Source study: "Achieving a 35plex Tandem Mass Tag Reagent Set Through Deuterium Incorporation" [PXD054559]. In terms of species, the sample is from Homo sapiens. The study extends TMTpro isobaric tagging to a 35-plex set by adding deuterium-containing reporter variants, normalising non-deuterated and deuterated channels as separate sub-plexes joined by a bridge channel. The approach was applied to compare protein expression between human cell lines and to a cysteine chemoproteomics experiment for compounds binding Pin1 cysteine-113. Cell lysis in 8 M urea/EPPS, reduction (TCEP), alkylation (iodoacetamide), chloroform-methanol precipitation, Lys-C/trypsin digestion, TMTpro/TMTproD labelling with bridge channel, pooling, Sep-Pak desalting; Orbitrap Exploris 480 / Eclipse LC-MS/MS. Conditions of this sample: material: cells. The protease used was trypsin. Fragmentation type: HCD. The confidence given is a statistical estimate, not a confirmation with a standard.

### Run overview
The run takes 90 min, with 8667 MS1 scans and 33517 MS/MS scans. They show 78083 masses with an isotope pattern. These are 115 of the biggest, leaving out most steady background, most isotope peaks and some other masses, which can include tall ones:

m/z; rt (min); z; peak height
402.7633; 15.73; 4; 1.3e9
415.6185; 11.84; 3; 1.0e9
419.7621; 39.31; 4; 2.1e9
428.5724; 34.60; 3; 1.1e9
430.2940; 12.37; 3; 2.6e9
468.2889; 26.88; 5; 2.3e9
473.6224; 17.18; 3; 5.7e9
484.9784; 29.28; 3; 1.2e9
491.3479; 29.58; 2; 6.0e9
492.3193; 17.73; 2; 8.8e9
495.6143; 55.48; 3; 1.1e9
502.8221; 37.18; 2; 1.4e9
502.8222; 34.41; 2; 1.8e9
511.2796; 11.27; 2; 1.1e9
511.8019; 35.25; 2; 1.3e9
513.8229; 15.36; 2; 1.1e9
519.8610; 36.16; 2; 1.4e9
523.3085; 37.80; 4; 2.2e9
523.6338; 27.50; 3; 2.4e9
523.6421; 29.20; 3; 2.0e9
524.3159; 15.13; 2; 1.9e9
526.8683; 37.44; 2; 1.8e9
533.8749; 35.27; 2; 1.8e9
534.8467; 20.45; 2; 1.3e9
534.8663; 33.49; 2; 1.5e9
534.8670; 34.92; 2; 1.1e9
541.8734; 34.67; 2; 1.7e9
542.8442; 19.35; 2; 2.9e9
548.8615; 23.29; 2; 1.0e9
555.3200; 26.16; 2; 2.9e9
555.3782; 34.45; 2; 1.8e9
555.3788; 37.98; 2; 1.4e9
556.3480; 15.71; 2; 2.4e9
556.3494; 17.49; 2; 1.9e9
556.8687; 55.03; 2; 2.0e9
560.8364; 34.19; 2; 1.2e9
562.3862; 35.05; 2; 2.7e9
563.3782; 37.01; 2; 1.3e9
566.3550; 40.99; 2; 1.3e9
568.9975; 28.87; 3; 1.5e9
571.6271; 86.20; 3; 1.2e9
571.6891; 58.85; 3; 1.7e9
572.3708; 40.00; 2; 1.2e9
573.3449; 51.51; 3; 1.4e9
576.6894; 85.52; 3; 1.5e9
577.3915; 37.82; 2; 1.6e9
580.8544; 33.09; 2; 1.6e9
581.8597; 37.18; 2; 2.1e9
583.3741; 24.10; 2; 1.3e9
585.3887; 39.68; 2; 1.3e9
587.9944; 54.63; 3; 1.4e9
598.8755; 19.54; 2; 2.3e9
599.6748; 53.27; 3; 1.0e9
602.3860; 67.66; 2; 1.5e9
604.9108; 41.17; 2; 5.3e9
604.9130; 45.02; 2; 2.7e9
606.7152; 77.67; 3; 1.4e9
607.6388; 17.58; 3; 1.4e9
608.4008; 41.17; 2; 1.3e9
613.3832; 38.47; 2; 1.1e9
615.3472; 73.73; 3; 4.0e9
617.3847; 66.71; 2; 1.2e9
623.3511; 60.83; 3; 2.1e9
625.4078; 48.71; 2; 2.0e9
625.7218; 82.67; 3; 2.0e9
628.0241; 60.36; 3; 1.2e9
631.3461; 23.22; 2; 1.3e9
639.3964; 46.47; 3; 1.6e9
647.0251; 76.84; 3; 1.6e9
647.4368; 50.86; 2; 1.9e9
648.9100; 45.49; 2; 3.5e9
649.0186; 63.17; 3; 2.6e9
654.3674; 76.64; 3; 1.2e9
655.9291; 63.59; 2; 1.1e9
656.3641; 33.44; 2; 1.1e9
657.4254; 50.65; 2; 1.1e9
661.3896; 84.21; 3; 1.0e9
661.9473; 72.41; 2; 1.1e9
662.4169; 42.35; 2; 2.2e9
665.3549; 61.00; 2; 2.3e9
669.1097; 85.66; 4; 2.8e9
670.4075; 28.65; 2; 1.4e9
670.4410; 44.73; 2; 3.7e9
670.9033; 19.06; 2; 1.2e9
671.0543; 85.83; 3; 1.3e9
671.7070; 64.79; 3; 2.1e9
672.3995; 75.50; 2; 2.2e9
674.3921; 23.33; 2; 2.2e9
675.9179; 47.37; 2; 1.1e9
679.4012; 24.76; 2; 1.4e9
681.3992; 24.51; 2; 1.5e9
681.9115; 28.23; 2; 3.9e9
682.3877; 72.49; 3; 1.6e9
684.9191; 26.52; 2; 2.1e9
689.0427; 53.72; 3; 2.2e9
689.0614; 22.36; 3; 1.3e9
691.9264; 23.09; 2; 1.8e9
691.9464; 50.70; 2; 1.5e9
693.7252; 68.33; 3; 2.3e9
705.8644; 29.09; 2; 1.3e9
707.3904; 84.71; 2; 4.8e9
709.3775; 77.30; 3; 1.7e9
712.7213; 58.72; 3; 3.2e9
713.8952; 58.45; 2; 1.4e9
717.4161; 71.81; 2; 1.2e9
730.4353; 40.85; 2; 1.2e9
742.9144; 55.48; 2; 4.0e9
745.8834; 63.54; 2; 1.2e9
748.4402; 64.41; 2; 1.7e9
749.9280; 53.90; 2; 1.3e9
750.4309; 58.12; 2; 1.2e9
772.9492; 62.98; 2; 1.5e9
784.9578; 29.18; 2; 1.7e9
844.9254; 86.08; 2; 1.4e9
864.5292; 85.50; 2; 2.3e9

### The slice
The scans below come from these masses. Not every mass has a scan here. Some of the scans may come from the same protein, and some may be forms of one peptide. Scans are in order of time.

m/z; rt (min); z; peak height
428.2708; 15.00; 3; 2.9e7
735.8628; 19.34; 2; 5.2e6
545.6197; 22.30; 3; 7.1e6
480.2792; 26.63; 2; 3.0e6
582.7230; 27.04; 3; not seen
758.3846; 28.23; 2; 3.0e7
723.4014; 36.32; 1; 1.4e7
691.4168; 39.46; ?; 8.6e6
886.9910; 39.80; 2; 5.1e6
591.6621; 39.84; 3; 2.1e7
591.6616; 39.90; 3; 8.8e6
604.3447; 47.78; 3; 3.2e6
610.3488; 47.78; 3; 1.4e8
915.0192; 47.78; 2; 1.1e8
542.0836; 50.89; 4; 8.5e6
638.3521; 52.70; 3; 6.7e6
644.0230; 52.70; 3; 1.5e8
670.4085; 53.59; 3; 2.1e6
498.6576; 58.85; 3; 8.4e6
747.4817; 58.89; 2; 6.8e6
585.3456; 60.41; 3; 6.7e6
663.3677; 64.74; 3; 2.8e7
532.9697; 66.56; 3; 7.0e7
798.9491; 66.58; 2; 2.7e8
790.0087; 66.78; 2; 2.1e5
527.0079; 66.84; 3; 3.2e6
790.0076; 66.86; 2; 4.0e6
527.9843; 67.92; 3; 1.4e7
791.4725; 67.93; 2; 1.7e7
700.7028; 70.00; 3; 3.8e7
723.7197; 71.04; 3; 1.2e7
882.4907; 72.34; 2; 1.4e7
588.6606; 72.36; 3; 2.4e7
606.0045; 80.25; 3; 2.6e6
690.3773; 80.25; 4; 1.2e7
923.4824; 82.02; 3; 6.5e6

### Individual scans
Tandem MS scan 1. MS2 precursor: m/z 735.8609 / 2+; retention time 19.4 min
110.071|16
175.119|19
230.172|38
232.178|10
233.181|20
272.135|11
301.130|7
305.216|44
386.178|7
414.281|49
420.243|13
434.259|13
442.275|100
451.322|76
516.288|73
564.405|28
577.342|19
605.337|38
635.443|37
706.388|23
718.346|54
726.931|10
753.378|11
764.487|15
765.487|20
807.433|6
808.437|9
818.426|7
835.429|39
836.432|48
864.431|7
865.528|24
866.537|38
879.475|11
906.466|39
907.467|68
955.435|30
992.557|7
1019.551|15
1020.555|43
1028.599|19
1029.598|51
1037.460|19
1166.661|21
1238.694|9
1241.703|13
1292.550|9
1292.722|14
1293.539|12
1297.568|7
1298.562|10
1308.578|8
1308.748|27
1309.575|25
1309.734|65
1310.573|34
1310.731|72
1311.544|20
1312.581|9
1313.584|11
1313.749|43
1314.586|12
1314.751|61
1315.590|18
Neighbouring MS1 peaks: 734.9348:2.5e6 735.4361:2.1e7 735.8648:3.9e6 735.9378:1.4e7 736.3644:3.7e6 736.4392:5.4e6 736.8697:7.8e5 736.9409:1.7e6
Peptide call: (+304.21)-EGFDSDINNR
Est. probability: 90%
Fragment matches: 175.119 y1; 516.288 y4; 718.346 y6; 1037.460 y9; 434.259 b1; 753.378 b4; 955.435 b6; 272.135 y2-NH3; 386.178 y3-NH3; 305.216 cleaved tag
Likely interfering peptide: (+304.21)-HYTEAIK(+304.21) [z=2] - 451.322 y1; 564.405 y2; 605.337 b2; 635.443 y3; 706.388 b3; 764.487 y4; 835.429 b4; 865.528 y5; 906.466 b5; 1019.551 b6; 1028.599 y6

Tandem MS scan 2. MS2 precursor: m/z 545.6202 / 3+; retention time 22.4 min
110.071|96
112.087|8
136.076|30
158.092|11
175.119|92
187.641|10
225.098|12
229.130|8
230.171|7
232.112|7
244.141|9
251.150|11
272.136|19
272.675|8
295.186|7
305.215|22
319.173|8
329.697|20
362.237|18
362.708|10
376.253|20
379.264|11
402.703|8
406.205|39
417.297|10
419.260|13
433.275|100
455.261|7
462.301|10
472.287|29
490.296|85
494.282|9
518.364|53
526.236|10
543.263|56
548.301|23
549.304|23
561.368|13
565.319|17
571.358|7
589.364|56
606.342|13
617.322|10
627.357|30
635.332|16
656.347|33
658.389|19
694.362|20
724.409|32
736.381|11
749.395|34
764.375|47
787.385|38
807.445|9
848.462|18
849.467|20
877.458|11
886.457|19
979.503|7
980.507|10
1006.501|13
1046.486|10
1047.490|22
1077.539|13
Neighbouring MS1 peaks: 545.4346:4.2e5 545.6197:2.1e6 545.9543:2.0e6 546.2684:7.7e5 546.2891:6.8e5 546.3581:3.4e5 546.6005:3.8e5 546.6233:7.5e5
Peptide call: (+304.21)-GQVC(+57.02)VMIHSGSR
Est. probability: 99%
Fragment matches: 175.119 y1; 319.173 y3; 406.205 y4; 543.263 y5; 272.136 y5++; 656.347 y6; 787.385 y7; 886.457 y8; 1046.486 y9; 362.237 b1; 490.296 b2; 589.364 b3; 749.395 b4; 848.462 b5; 979.503 b6; 158.092 y1-NH3; 244.141 y2-H2O; 526.236 y5-NH3; 472.287 b2-H2O; 571.358 b3-H2O; 462.301 a2; 561.368 a3; 225.098 internal HS; 251.150 internal IH; 110.071 immonium H; 112.087 immonium R-NH3; 305.215 cleaved tag

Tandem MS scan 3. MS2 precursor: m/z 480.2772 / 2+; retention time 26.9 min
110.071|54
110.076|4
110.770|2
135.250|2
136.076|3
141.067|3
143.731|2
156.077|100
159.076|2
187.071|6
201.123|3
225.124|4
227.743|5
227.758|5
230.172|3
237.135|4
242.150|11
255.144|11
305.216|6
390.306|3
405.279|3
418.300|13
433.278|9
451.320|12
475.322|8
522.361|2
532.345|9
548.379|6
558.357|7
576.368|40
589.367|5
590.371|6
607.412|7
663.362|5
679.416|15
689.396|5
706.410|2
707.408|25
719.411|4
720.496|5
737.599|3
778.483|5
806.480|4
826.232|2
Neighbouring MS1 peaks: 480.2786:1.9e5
Peptide call: not identified

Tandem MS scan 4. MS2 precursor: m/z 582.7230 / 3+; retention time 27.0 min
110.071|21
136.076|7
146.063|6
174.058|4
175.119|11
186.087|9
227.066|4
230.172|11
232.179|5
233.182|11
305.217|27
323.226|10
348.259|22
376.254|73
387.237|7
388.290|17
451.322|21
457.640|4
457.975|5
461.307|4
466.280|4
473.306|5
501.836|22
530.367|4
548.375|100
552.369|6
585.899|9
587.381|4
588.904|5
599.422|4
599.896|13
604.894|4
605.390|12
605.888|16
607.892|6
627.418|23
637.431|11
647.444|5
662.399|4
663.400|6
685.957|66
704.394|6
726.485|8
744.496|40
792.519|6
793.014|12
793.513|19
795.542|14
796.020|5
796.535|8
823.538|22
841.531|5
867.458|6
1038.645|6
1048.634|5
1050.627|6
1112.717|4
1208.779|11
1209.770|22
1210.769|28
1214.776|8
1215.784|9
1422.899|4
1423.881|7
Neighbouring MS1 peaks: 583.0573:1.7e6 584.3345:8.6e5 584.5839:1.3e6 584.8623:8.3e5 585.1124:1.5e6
Peptide call: (+304.21)-APPK(+304.21)PVPK(+304.21)
Est. probability: 99%
Fragment matches: 451.322 y1; 548.375 y2; 647.444 y3; 744.496 y4; 588.904 y5++; 637.431 y6++; 685.957 y7++; 457.640 y7+++; 376.254 b1; 473.306 b2; 501.836 b4++; 599.896 b6++; 530.367 y2-H2O; 726.485 y4-H2O; 348.259 a1; 627.418 internal PPK(+304.21); 823.538 internal PPK(+304.21)PV; 305.217 cleaved tag; 457.975 y7+++ M+1

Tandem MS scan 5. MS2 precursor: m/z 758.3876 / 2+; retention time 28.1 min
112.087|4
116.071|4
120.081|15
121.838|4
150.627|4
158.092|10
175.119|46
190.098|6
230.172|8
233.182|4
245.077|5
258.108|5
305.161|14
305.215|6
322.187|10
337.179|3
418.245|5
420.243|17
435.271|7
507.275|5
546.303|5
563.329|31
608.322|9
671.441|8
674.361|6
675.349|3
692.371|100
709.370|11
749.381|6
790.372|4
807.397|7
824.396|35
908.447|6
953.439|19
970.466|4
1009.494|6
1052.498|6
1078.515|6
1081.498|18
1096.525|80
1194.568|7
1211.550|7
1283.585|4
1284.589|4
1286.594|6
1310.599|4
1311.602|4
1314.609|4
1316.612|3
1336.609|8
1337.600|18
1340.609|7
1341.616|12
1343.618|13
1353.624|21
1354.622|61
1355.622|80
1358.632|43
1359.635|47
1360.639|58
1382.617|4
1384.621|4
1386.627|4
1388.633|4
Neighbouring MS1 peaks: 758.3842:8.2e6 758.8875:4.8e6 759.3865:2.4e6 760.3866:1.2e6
Peptide call: (+304.21)-DSTTDEQLFR
Est. probability: 99%
Fragment matches: 175.119 y1; 322.187 y2; 435.271 y3; 563.329 y4; 692.371 y5; 807.397 y6; 908.447 y7; 1009.494 y8; 1096.525 y9; 420.243 b1; 507.275 b2; 608.322 b3; 709.370 b4; 824.396 b5; 953.439 b6; 1081.498 b7; 158.092 y1-NH3; 305.161 y2-NH3; 418.245 y3-NH3; 546.303 y4-NH3; 674.361 y5-H2O; 675.349 y5-NH3; 790.372 y6-NH3; 1078.515 y9-H2O; 749.381 prec-H2O++; 245.077 internal DE; 258.108 internal EQ; 112.087 immonium R-NH3; 120.081 immonium F; 305.215 cleaved tag

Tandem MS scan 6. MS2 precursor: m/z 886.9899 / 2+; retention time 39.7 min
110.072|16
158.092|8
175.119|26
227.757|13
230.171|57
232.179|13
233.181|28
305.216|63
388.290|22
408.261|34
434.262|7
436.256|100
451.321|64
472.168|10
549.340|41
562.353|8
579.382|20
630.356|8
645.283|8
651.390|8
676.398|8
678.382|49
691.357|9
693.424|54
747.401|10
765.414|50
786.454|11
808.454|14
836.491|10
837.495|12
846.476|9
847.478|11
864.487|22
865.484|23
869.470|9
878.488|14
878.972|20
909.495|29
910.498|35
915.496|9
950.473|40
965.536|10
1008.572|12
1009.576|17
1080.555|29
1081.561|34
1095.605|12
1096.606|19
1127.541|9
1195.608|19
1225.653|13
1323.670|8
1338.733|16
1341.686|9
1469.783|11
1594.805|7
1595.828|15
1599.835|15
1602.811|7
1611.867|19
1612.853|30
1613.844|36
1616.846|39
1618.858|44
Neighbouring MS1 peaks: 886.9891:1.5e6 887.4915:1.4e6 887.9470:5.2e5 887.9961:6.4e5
Peptide call: (+304.21)-MIESVTDNQK(+304.21)
Est. probability: 99%
Fragment matches: 451.321 y1; 579.382 y2; 693.424 y3; 808.454 y4; 909.495 y5; 1008.572 y6; 1095.605 y7; 436.256 b1; 549.340 b2; 678.382 b3; 765.414 b4; 864.487 b5; 965.536 b6; 1080.555 b7; 562.353 y2-NH3; 676.398 y3-NH3; 747.401 b4-H2O; 846.476 b5-H2O; 408.261 a1; 836.491 a5; 878.488 prec-NH3++; 305.216 cleaved tag; 865.484 b5 M+1; 1081.561 b7 M+1

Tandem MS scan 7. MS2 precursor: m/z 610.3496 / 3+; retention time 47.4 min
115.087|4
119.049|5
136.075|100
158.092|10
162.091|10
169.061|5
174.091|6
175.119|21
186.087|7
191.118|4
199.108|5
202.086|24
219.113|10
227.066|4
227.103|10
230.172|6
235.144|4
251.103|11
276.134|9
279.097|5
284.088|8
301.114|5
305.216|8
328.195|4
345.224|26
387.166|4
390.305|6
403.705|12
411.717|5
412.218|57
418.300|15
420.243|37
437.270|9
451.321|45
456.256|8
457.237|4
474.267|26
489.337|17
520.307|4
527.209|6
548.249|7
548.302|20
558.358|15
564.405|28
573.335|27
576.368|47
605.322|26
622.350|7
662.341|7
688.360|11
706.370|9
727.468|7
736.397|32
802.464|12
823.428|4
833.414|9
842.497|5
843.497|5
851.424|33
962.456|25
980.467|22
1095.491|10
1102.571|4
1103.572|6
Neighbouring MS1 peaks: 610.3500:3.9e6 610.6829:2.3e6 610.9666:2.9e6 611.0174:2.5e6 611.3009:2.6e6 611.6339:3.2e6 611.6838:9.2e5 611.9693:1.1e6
Peptide call: (+304.21)-IASPEGQDYLK(+304.21)
Est. probability: 99%
Fragment matches: 451.321 y1; 564.405 y2; 727.468 y3; 842.497 y4; 706.370 y10++; 418.300 b1; 489.337 b2; 576.368 b3; 802.464 b5; 1102.571 b8; 662.341 y9-NH3++; 558.358 b3-H2O; 390.305 a1; 301.114 internal GQD; 527.209 internal PEGQD; 136.075 immonium Y; 305.216 cleaved tag; 843.497 y4 M+1

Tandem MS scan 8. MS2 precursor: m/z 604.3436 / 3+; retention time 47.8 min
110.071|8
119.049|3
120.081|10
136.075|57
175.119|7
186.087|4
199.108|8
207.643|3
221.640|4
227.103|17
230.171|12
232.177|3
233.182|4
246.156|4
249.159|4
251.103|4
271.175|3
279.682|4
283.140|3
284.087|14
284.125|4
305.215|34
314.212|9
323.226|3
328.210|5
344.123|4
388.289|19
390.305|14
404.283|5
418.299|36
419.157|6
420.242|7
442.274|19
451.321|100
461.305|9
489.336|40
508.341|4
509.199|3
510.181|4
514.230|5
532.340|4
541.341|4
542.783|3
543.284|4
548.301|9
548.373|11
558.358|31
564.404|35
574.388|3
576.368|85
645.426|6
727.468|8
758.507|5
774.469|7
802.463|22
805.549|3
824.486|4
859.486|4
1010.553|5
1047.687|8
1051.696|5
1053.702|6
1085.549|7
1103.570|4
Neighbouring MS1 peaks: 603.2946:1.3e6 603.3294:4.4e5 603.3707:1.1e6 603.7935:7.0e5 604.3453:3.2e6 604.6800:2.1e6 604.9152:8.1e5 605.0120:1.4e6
Peptide call: not identified

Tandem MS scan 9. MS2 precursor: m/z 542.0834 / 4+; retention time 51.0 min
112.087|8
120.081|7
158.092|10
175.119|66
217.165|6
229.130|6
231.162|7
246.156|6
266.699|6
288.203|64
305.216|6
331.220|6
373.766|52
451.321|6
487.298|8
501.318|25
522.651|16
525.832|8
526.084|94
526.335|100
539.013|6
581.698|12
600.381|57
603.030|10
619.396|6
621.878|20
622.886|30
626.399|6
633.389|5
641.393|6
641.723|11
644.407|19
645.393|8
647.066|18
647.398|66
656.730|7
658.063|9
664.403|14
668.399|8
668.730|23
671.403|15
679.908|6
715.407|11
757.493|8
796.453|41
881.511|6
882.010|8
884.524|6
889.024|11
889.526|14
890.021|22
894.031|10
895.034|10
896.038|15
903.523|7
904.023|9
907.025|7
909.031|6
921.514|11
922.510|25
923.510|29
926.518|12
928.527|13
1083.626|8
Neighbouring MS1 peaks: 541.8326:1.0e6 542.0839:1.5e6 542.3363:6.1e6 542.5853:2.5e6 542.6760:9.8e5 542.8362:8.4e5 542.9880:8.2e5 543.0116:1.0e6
Peptide call: (+304.21)-RVTIM(+15.99)PK(+304.21)DIQLAR
Est. probability: 99%
Fragment matches: 175.119 y1; 246.156 y2; 487.298 y4; 600.381 y5; 715.407 y6; 622.886 y8++; 231.162 b1++; 331.220 b3++; 522.651 b8+++; 603.030 b10+++; 664.403 b12+++; 158.092 y1-NH3; 229.130 y2-NH3; 644.407 b3-NH3; 757.493 b4-NH3; 895.034 b10-H2O++; 526.084 prec-CH4SO++++; 645.393 internal PK(+304.21)D; 112.087 immonium R-NH3; 305.216 cleaved tag; 526.335 prec-CH4SO++++ M+1

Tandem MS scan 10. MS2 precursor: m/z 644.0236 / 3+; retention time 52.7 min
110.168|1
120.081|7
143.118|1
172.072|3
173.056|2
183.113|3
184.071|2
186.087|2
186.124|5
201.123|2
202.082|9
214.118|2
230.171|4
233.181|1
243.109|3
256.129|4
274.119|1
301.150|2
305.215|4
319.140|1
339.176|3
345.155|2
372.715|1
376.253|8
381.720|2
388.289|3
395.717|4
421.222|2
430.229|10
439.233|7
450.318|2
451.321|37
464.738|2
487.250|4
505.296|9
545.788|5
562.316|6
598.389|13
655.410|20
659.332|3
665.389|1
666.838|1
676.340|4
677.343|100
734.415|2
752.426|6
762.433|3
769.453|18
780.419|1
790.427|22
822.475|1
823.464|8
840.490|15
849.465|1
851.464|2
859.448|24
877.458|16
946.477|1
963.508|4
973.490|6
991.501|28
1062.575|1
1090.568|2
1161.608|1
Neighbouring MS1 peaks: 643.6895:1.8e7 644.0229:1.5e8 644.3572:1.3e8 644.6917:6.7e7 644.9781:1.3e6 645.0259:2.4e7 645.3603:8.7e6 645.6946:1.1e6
Peptide call: (+304.21)-AEGDISNVANGFK(+304.21)
Est. probability: 99%
Fragment matches: 451.321 y1; 598.389 y2; 655.410 y3; 769.453 y4; 840.490 y5; 376.253 b1; 505.296 b2; 562.316 b3; 677.343 b4; 790.427 b5; 877.458 b6; 991.501 b7; 1090.568 b8; 1161.608 b9; 752.426 y4-NH3; 823.464 y5-NH3; 659.332 b4-H2O; 859.448 b6-H2O; 973.490 b7-H2O; 762.433 a5; 849.465 a6; 963.508 a7; 1062.575 a8; 172.072 internal NG; 173.056 internal GD; 183.113 internal IS-H2O; 184.071 internal SN-H2O; 186.087 internal AN; 186.124 internal NV-CO; 201.123 internal IS; 202.082 internal SN; 214.118 internal NV; 243.109 internal ANG; 301.150 internal SNV; 319.140 internal NGF; 120.081 immonium F; 305.215 cleaved tag

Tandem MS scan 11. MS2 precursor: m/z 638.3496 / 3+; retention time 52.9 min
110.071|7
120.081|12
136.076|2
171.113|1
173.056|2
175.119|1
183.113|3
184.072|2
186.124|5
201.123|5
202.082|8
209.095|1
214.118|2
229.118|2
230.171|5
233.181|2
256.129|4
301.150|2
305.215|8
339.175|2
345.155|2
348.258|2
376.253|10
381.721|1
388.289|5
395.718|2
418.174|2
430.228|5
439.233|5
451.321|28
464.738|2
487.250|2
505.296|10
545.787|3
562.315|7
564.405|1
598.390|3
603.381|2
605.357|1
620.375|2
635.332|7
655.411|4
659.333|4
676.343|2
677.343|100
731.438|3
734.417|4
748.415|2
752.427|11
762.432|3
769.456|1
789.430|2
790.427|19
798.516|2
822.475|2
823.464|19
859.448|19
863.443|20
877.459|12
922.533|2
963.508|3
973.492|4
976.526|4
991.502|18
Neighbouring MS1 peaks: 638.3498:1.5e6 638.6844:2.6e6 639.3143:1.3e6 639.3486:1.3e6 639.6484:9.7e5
Against scan 10, the neutral mass is about 17.02 Da lighter. Shared peaks include scan 10's b3, b4, b5, b6, b7, y1, y2 and y3. Shifted by that mass: scan 10's y4 to 752.427, y5 to 823.464.
Peptide call: (+304.21)-AEGDISNVAN(-17.03)GFK(+304.21)
Est. probability: 70%
Fragment matches: 451.321 y1; 598.390 y2; 655.411 y3; 752.427 y4; 823.464 y5; 922.533 y6; 376.253 b1; 505.296 b2; 562.315 b3; 677.343 b4; 790.427 b5; 877.459 b6; 991.502 b7; 734.417 y4-H2O; 659.333 b4-H2O; 859.448 b6-H2O; 973.492 b7-H2O; 348.258 a1; 762.432 a5; 963.508 a7; 171.113 internal VA; 173.056 internal GD; 183.113 internal IS-H2O; 184.072 internal SN-H2O; 186.124 internal NV-CO; 201.123 internal IS; 202.082 internal SN; 214.118 internal NV; 229.118 internal DI; 301.150 internal SNV; 120.081 immonium F; 305.215 cleaved tag

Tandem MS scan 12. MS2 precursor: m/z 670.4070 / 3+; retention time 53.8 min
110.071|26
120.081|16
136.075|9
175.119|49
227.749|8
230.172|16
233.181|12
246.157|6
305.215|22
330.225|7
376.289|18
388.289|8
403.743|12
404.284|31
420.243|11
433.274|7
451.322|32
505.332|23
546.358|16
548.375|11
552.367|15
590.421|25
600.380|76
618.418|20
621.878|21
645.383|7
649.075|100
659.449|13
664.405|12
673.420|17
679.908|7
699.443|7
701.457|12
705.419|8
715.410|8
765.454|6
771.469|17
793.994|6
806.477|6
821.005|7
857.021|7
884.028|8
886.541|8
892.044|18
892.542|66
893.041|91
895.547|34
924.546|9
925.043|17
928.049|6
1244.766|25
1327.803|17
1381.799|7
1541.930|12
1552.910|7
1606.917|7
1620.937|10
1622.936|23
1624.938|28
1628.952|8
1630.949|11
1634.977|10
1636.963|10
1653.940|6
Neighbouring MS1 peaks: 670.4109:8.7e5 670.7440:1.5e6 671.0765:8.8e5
Against scan 9, this peptide measures about 156.11 Da lighter. The peaks in common include that scan's y1, y2, y5 and y6.
Peptide call: (+304.21)-VTIM(+15.99)PK(+304.21)DIQLAR
Est. probability: 99%
Fragment matches: 175.119 y1; 246.157 y2; 600.380 y5; 715.410 y6; 1244.766 y8; 404.284 b1; 505.332 b2; 618.418 b3; 765.454 b4; 705.419 b7++; 1327.803 y9-CH4SO; 1541.930 y11-CH4SO; 701.457 b4-CH4SO; 376.289 a1; 590.421 a3; 649.075 prec-CH4SO+++; 664.405 prec-H2O+++; 305.215 cleaved tag

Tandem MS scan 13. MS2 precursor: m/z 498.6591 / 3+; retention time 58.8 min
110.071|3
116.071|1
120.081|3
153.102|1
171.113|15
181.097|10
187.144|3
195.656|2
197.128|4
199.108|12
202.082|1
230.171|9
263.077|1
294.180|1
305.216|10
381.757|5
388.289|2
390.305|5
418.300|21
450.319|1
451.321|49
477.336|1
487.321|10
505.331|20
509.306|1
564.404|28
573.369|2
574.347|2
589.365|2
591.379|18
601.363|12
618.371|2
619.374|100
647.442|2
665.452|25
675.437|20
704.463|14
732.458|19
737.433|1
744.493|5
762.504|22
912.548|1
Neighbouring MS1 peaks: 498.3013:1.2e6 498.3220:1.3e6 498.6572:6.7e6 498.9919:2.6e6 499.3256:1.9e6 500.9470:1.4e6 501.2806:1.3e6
Peptide call: (+304.21)-LSNIPTIK(+304.21)
Est. probability: 99%
Fragment matches: 451.321 y1; 564.404 y2; 665.452 y3; 762.504 y4; 381.757 y4++; 418.300 b1; 505.331 b2; 619.374 b3; 732.458 b4; 647.442 y3-H2O; 744.493 y4-H2O; 487.321 b2-H2O; 601.363 b3-H2O; 912.548 b6-H2O; 390.305 a1; 477.336 a2; 591.379 a3; 704.463 a4; 171.113 internal PT-CO; 181.097 internal PT-H2O; 199.108 internal PT; 202.082 internal SN; 305.216 cleaved tag

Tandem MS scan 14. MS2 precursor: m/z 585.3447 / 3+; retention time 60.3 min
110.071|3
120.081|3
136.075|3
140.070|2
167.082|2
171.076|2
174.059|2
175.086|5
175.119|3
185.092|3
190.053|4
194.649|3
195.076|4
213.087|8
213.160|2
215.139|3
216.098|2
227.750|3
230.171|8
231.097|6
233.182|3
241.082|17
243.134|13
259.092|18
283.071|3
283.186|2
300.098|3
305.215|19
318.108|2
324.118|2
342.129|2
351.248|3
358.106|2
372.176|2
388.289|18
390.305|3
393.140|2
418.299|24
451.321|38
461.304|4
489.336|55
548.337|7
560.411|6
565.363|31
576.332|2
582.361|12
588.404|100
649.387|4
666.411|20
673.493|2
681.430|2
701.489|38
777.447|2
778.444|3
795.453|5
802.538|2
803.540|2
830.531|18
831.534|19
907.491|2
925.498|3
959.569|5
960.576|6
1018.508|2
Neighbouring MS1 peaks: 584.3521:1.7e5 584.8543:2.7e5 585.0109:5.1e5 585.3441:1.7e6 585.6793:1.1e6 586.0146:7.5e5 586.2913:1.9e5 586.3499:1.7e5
Peptide call: (+304.21)-LAVLEEETNK(+304.21)
Est. probability: 99%
Fragment matches: 451.321 y1; 565.363 y2; 283.186 y2++; 666.411 y3; 795.453 y4; 418.299 b1; 489.336 b2; 588.404 b3; 701.489 b4; 830.531 b5; 959.569 b6; 548.337 y2-NH3; 649.387 y3-NH3; 777.447 y4-H2O; 390.305 a1; 560.411 a3; 673.493 a4; 802.538 a5; 213.087 internal ET-H2O; 213.160 internal VL; 215.139 internal LE-CO; 216.098 internal TN; 231.097 internal ET; 241.082 internal EE-H2O; 243.134 internal LE; 259.092 internal EE; 372.176 internal LEE; 305.215 cleaved tag; 831.534 b5 M+1

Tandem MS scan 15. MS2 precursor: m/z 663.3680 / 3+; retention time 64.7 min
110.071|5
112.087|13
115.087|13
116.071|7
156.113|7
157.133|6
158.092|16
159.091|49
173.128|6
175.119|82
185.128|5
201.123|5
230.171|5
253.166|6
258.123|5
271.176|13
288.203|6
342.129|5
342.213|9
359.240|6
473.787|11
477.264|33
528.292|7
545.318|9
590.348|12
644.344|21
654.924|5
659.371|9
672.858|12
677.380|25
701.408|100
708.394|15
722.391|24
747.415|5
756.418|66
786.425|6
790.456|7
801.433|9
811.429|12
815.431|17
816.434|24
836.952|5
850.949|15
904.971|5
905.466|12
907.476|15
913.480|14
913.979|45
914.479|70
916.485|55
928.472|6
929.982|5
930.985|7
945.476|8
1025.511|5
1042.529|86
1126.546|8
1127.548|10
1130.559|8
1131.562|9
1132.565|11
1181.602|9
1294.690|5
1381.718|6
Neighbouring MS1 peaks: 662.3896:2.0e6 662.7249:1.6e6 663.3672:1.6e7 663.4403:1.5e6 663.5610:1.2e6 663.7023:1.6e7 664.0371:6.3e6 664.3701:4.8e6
Peptide call: (+304.21)-GDLSLRPEDGVWALR
Est. probability: 99%
Fragment matches: 175.119 y1; 288.203 y2; 359.240 y3; 545.318 y4; 701.408 y6; 816.434 y7; 945.476 y8; 1042.529 y9; 756.418 y13++; 477.264 b2; 590.348 b3; 677.380 b4; 790.456 b5; 473.787 b6++; 644.344 b9++; 672.858 b10++; 722.391 b11++; 815.431 b12++; 850.949 b13++; 158.092 y1-NH3; 271.176 y2-NH3; 342.213 y3-NH3; 528.292 y4-NH3; 1025.511 y9-NH3; 1181.602 y10-NH3; 1294.690 y11-NH3; 1381.718 y12-NH3; 747.415 y13-H2O++; 659.371 b4-H2O; 157.133 internal AL-CO; 173.128 internal LS-CO; 185.128 internal AL; 201.123 internal LS; 258.123 internal WA; 342.129 internal PED; 112.087 immonium R-NH3; 159.091 immonium W

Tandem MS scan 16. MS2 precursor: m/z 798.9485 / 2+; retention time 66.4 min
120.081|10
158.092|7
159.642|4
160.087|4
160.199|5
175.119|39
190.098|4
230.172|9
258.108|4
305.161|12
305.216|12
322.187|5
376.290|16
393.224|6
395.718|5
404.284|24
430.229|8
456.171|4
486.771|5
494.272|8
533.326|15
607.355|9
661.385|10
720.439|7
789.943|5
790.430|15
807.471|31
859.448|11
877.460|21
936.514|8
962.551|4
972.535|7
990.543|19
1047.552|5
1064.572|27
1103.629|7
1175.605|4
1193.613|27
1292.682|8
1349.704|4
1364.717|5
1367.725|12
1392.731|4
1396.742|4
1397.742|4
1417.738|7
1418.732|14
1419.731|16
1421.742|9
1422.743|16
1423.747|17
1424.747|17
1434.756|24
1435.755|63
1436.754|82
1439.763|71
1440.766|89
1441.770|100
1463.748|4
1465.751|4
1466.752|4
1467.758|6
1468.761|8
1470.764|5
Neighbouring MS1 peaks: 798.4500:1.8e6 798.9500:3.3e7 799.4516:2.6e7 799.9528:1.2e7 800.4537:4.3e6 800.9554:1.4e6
Peptide call: (+304.21)-VEQESLLTAFR
Est. probability: 99%
Fragment matches: 175.119 y1; 322.187 y2; 393.224 y3; 494.272 y4; 607.355 y5; 720.439 y6; 807.471 y7; 936.514 y8; 1064.572 y9; 1193.613 y10; 404.284 b1; 533.326 b2; 661.385 b3; 790.430 b4; 877.460 b5; 990.543 b6; 1103.629 b7; 158.092 y1-NH3; 305.161 y2-NH3; 1047.552 y9-NH3; 1175.605 y10-H2O; 859.448 b5-H2O; 972.535 b6-H2O; 376.290 a1; 962.551 a6; 789.943 prec-H2O++; 120.081 immonium F; 305.216 cleaved tag

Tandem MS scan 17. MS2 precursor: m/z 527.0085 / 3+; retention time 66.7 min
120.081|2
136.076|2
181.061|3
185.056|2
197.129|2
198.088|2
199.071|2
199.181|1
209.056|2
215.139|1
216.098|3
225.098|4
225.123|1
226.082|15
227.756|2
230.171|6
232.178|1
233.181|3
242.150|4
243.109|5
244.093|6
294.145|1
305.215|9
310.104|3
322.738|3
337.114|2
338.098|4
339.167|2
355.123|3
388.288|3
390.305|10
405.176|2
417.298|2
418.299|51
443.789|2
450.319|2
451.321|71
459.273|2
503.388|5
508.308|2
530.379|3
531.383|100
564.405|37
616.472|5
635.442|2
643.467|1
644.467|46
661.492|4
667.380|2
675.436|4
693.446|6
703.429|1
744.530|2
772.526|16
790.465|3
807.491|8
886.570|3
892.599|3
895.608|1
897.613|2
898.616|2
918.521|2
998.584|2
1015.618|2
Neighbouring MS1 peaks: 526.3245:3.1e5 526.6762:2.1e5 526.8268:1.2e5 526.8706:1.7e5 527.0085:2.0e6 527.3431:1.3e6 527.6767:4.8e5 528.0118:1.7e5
Peptide call: (+304.21)-LLLQNELK(+304.21)
Est. probability: 99%
Fragment matches: 451.321 y1; 564.405 y2; 693.446 y3; 807.491 y4; 418.299 b1; 531.383 b2; 644.467 b3; 772.526 b4; 886.570 b5; 1015.618 b6; 675.436 y3-H2O; 790.465 y4-NH3; 918.521 y5-NH3; 459.273 y5-H2O++; 998.584 b6-NH3; 390.305 a1; 503.388 a2; 616.472 a3; 744.530 a4; 216.098 internal NE-CO; 226.082 internal NE-H2O; 242.150 internal LQ; 243.109 internal QN; 244.093 internal NE; 305.215 cleaved tag

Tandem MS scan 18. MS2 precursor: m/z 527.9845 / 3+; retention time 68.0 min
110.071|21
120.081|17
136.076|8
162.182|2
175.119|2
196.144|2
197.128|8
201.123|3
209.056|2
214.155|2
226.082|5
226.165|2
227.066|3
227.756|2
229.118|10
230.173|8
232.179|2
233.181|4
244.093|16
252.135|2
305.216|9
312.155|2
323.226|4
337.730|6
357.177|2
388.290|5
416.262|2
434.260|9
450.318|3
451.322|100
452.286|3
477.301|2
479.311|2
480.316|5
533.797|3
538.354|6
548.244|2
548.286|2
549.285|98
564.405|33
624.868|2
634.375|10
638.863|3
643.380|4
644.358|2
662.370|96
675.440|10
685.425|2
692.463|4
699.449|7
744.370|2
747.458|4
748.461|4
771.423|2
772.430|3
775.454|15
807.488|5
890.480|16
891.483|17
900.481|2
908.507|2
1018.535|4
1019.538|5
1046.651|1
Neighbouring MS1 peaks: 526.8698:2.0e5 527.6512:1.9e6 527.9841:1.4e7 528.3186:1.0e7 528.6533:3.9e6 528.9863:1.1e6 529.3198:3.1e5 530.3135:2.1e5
Peptide call: (+304.21)-EDLLDQLK(+304.21)
Est. probability: 99%
Fragment matches: 451.322 y1; 226.165 y1++; 564.405 y2; 692.463 y3; 807.488 y4; 434.260 b1; 549.285 b2; 662.370 b3; 775.454 b4; 890.480 b5; 1018.535 b6; 675.440 y3-NH3; 644.358 b3-H2O; 634.375 a3; 747.458 a4; 201.123 internal DL-CO; 229.118 internal DL; 244.093 internal DQ; 357.177 internal LDQ; 305.216 cleaved tag; 891.483 b5 M+1

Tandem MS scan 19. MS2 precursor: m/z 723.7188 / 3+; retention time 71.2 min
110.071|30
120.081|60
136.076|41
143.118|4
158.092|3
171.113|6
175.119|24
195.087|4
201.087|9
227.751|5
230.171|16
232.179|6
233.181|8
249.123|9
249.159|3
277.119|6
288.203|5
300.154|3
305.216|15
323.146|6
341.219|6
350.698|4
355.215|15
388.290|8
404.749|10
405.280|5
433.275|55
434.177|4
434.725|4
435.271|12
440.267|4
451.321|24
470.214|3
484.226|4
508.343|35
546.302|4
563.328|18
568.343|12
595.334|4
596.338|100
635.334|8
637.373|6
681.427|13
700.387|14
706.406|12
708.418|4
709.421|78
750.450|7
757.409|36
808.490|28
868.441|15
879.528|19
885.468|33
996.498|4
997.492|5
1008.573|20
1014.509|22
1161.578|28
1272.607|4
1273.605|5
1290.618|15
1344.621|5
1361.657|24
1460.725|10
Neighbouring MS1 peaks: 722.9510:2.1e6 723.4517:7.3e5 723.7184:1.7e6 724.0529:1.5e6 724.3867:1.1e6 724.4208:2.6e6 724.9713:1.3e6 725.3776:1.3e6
Peptide call: (+304.21)-QYIVAEFEQGHQFLR
Est. probability: 99%
Fragment matches: 175.119 y1; 288.203 y2; 435.271 y3; 563.328 y4; 700.387 y5; 350.698 y5++; 757.409 y6; 885.468 y7; 1014.509 y8; 1161.578 y9; 1290.618 y10; 1361.657 y11; 1460.725 y12; 433.275 b1; 596.338 b2; 709.421 b3; 808.490 b4; 879.528 b5; 1008.573 b6; 158.092 y1-NH3; 546.302 y4-NH3; 868.441 y7-NH3; 434.725 y7-NH3++; 996.498 y8-H2O; 997.492 y8-NH3; 1272.607 y10-H2O; 1273.605 y10-NH3; 1344.621 y11-NH3; 405.280 a1; 568.343 a2; 681.427 a3; 143.118 internal VA-CO; 171.113 internal VA; 195.087 internal GH; 201.087 internal AE; 249.123 internal EF-CO; 277.119 internal EF; 300.154 internal VAE; 323.146 internal QGH; 470.214 internal GHQF; 110.071 immonium H; 120.081 immonium F; 136.076 immonium Y; 305.216 cleaved tag

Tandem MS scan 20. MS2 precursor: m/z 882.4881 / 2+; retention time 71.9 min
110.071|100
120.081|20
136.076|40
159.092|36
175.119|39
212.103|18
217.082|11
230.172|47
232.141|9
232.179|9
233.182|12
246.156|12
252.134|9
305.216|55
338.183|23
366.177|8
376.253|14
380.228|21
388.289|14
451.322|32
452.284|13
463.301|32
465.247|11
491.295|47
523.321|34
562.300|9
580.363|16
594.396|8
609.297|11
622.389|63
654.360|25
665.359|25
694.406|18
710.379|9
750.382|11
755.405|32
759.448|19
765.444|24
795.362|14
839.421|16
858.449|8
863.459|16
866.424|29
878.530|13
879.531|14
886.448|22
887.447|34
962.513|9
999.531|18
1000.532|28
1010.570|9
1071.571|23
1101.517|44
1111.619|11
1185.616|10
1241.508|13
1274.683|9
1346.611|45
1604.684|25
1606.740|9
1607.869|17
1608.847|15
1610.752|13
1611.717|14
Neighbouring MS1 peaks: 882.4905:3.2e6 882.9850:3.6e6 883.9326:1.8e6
Peptide call: (+304.21)-WYTMLANEK(+304.21)
Est. probability: 99%
Fragment matches: 451.322 y1; 580.363 y2; 694.406 y3; 765.444 y4; 878.530 y5; 491.295 b1; 654.360 b2; 755.405 b3; 886.448 b4; 999.531 b5; 463.301 a1; 858.449 a4; 136.076 immonium Y; 159.092 immonium W; 305.216 cleaved tag; 879.531 y5 M+1

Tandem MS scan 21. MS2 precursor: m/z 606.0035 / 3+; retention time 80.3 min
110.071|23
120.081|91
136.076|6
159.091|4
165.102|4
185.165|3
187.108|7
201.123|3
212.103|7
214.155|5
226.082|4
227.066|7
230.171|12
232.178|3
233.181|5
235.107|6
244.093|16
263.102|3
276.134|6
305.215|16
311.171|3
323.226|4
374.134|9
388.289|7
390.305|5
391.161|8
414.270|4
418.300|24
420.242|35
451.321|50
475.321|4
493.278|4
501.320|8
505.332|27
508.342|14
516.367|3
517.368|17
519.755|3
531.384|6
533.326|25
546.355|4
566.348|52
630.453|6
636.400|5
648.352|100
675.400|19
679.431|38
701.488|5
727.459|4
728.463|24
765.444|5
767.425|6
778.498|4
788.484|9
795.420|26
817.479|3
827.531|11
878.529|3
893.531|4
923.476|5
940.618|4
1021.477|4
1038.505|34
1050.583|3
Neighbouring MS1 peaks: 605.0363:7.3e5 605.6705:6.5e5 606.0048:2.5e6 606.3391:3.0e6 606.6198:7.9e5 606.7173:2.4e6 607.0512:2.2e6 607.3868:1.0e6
Peptide call: (+304.21)-N(+0.98)LDFQDVLDK(+304.21)
Est. probability: 99%
Fragment matches: 451.321 y1; 566.348 y2; 679.431 y3; 778.498 y4; 893.531 y5; 420.242 b1; 533.326 b2; 648.352 b3; 795.420 b4; 923.476 b5; 1038.505 b6; 1021.477 b6-NH3; 505.332 a2; 767.425 a4; 235.107 internal DF-CO; 244.093 internal QD; 263.102 internal DF; 276.134 internal FQ; 391.161 internal DFQ; 120.081 immonium F; 305.215 cleaved tag

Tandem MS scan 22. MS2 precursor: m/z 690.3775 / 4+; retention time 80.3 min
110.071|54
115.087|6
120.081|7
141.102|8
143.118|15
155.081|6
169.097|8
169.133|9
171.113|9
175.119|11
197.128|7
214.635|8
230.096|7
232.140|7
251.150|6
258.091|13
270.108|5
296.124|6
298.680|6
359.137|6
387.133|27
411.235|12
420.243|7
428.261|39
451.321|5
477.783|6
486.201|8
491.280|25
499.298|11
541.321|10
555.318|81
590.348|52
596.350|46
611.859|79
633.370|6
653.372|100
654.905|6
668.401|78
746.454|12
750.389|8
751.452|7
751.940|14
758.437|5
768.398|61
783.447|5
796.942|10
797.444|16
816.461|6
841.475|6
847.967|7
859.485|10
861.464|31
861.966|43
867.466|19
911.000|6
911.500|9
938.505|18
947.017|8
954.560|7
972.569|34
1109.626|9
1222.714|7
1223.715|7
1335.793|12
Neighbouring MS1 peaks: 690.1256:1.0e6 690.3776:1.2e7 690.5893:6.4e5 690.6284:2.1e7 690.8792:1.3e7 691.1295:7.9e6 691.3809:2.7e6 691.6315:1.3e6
Peptide call: (+304.21)-DAVPATLHLLPC(+57.02)EVAVDGPAPVGR
Est. probability: 99%
Fragment matches: 175.119 y1; 232.140 y2; 428.261 y4; 214.635 y4++; 499.298 y5; 596.350 y6; 298.680 y6++; 653.372 y7; 768.398 y8; 867.466 y9; 938.505 y10; 420.243 b1; 491.280 b2; 590.348 b3; 758.437 b5; 859.485 b6; 972.569 b7; 1109.626 b8; 555.318 b8++; 1222.714 b9; 611.859 b9++; 1335.793 b10; 668.401 b10++; 796.942 b12++; 861.464 b13++; 911.000 b14++; 411.235 y4-NH3; 750.389 y8-H2O; 841.475 b6-H2O; 954.560 b7-H2O; 141.102 internal PA-CO; 143.118 internal AV-CO; 155.081 internal GP; 169.097 internal PA; 169.133 internal VP-CO; 171.113 internal AV; 197.128 internal VP; 230.096 internal PC(+57.02)-CO; 251.150 internal LH; 258.091 internal PC(+57.02); 270.108 internal DGP; 387.133 internal PC(+57.02)E; 486.201 internal PC(+57.02)EV; 633.370 internal PATLHL; 110.071 immonium H; 797.444 b12++ M+1; 861.966 b13++ M+1; 911.500 b14++ M+1; 1223.715 b9 M+1

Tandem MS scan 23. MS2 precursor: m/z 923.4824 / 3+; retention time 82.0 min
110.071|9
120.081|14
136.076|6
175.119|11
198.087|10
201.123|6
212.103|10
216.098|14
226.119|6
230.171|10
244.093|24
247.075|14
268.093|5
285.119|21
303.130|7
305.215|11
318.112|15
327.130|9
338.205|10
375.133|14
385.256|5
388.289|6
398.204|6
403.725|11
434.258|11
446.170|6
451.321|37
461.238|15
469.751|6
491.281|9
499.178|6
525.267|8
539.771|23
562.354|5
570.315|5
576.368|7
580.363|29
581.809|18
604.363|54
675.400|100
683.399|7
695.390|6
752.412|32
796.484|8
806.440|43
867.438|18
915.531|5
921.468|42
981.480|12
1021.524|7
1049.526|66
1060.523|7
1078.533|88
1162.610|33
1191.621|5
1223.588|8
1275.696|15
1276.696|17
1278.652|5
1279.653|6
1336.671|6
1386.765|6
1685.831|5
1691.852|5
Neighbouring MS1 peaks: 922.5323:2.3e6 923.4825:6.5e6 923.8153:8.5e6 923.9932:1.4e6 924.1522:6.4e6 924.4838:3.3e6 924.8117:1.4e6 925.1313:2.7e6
Peptide call: (+304.21)-EGIAMDQLLSQSLPNDGDEK(+304.21)
Est. probability: 99%
Fragment matches: 451.321 y1; 580.363 y2; 695.390 y3; 752.412 y4; 867.438 y5; 981.480 y6; 1078.533 y7; 539.771 y7++; 1191.621 y8; 1278.652 y9; 434.258 b1; 491.281 b2; 604.363 b3; 675.400 b4; 806.440 b5; 921.468 b6; 1049.526 b7; 1162.610 b8; 1275.696 b9; 562.354 y2-H2O; 1060.523 y7-H2O; 576.368 a3; 198.087 internal SQ-H2O; 201.123 internal LS; 212.103 internal PN; 216.098 internal SQ; 244.093 internal DQ; 247.075 internal MD; 285.119 internal SQS-H2O; 303.130 internal SQS; 318.112 internal AMD; 327.130 internal PND; 375.133 internal MDQ; 446.170 internal AMDQ; 499.178 internal PNDGD; 305.215 cleaved tag; 1276.696 b9 M+1; 1279.653 y9 M+1

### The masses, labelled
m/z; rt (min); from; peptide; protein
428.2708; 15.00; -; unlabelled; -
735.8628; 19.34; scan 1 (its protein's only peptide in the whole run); (+304.21)-EGFDSDINNR; ELP5 (rests on one peptide)
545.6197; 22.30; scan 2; (+304.21)-GQVC(+57.02)VMIHSGSR; RTCB
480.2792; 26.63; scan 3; unlabelled; -
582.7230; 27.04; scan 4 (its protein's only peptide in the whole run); (+304.21)-APPK(+304.21)PVPK(+304.21); RPF1 (rests on one peptide)
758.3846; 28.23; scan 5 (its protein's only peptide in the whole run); (+304.21)-DSTTDEQLFR; RABGGTA (rests on one peptide)
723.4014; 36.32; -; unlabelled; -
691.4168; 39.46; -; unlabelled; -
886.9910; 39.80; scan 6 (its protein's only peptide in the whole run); (+304.21)-MIESVTDNQK(+304.21); USP16 (rests on one peptide)
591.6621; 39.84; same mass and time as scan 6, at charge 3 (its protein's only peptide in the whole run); (+304.21)-MIESVTDNQK(+304.21); USP16 (rests on one peptide)
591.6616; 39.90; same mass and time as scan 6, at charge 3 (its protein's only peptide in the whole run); (+304.21)-MIESVTDNQK(+304.21); USP16 (rests on one peptide)
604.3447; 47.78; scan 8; unlabelled; -
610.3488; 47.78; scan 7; (+304.21)-IASPEGQDYLK(+304.21); RTCB
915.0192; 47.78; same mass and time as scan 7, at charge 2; (+304.21)-IASPEGQDYLK(+304.21); RTCB
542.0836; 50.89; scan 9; (+304.21)-RVTIM(+15.99)PK(+304.21)DIQLAR; H3-3A (or a close relative)
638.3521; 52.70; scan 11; (+304.21)-AEGDISNVAN(-17.03)GFK(+304.21) (uncertain); ATXN10, if the peptide is right
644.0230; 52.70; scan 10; (+304.21)-AEGDISNVANGFK(+304.21); ATXN10
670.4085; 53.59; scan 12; (+304.21)-VTIM(+15.99)PK(+304.21)DIQLAR; H3-3A (or a close relative)
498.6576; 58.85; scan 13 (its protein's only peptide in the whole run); (+304.21)-LSNIPTIK(+304.21); GSTA4 (rests on one peptide)
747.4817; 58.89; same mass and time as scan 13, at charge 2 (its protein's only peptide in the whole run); (+304.21)-LSNIPTIK(+304.21); GSTA4 (rests on one peptide)
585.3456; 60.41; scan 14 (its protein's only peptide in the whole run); (+304.21)-LAVLEEETNK(+304.21); TRAF5 (rests on one peptide)
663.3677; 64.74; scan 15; (+304.21)-GDLSLRPEDGVWALR; TRIM26
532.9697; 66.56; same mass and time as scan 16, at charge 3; (+304.21)-VEQESLLTAFR; ATXN10
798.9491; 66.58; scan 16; (+304.21)-VEQESLLTAFR; ATXN10
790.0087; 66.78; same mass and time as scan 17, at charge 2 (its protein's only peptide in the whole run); (+304.21)-LLLQNELK(+304.21); ROCK1 (rests on one peptide)
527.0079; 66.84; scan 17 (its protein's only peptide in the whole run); (+304.21)-LLLQNELK(+304.21); ROCK1 (rests on one peptide)
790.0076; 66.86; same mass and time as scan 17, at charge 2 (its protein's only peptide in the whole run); (+304.21)-LLLQNELK(+304.21); ROCK1 (rests on one peptide)
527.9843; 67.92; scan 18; (+304.21)-EDLLDQLK(+304.21); NKRF
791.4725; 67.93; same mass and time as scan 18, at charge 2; (+304.21)-EDLLDQLK(+304.21); NKRF
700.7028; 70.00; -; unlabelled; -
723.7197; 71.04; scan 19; (+304.21)-QYIVAEFEQGHQFLR; TRIM26
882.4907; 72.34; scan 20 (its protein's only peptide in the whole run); (+304.21)-WYTMLANEK(+304.21); SPRYD4 (rests on one peptide)
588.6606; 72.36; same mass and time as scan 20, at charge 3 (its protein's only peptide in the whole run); (+304.21)-WYTMLANEK(+304.21); SPRYD4 (rests on one peptide)
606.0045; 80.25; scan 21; (+304.21)-N(+0.98)LDFQDVLDK(+304.21); RTCB
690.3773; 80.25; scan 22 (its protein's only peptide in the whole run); (+304.21)-DAVPATLHLLPC(+57.02)EVAVDGPAPVGR; RNASEH2C (rests on one peptide)
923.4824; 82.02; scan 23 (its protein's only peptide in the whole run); (+304.21)-EGIAMDQLLSQSLPNDGDEK(+304.21); PDCD2L (rests on one peptide)

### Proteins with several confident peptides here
- Scans 2, 7 and 21: 3 peptides of RNA-splicing ligase RtcB homolog (RTCB, Q9Y3I0). These scans cover residues 252-263, 298-308 and 442-451 of its 505 residues.
- Scans 9 and 12: 2 peptides of Histone H3.3 (H3-3A, P84243). These scans cover residues 117-129 of its 136 residues. Each could also come from a close relative.
- Scans 10 and 16: 2 peptides of Ataxin-10 (ATXN10, Q9UBB4). These scans cover residues 123-133 and 359-371 of its 475 residues. Scan 11 may belong here too.
- Scans 15 and 19: 2 peptides of Tripartite motif-containing protein 26 (TRIM26, Q12899). These scans cover residues 186-200 and 450-464 of its 539 residues.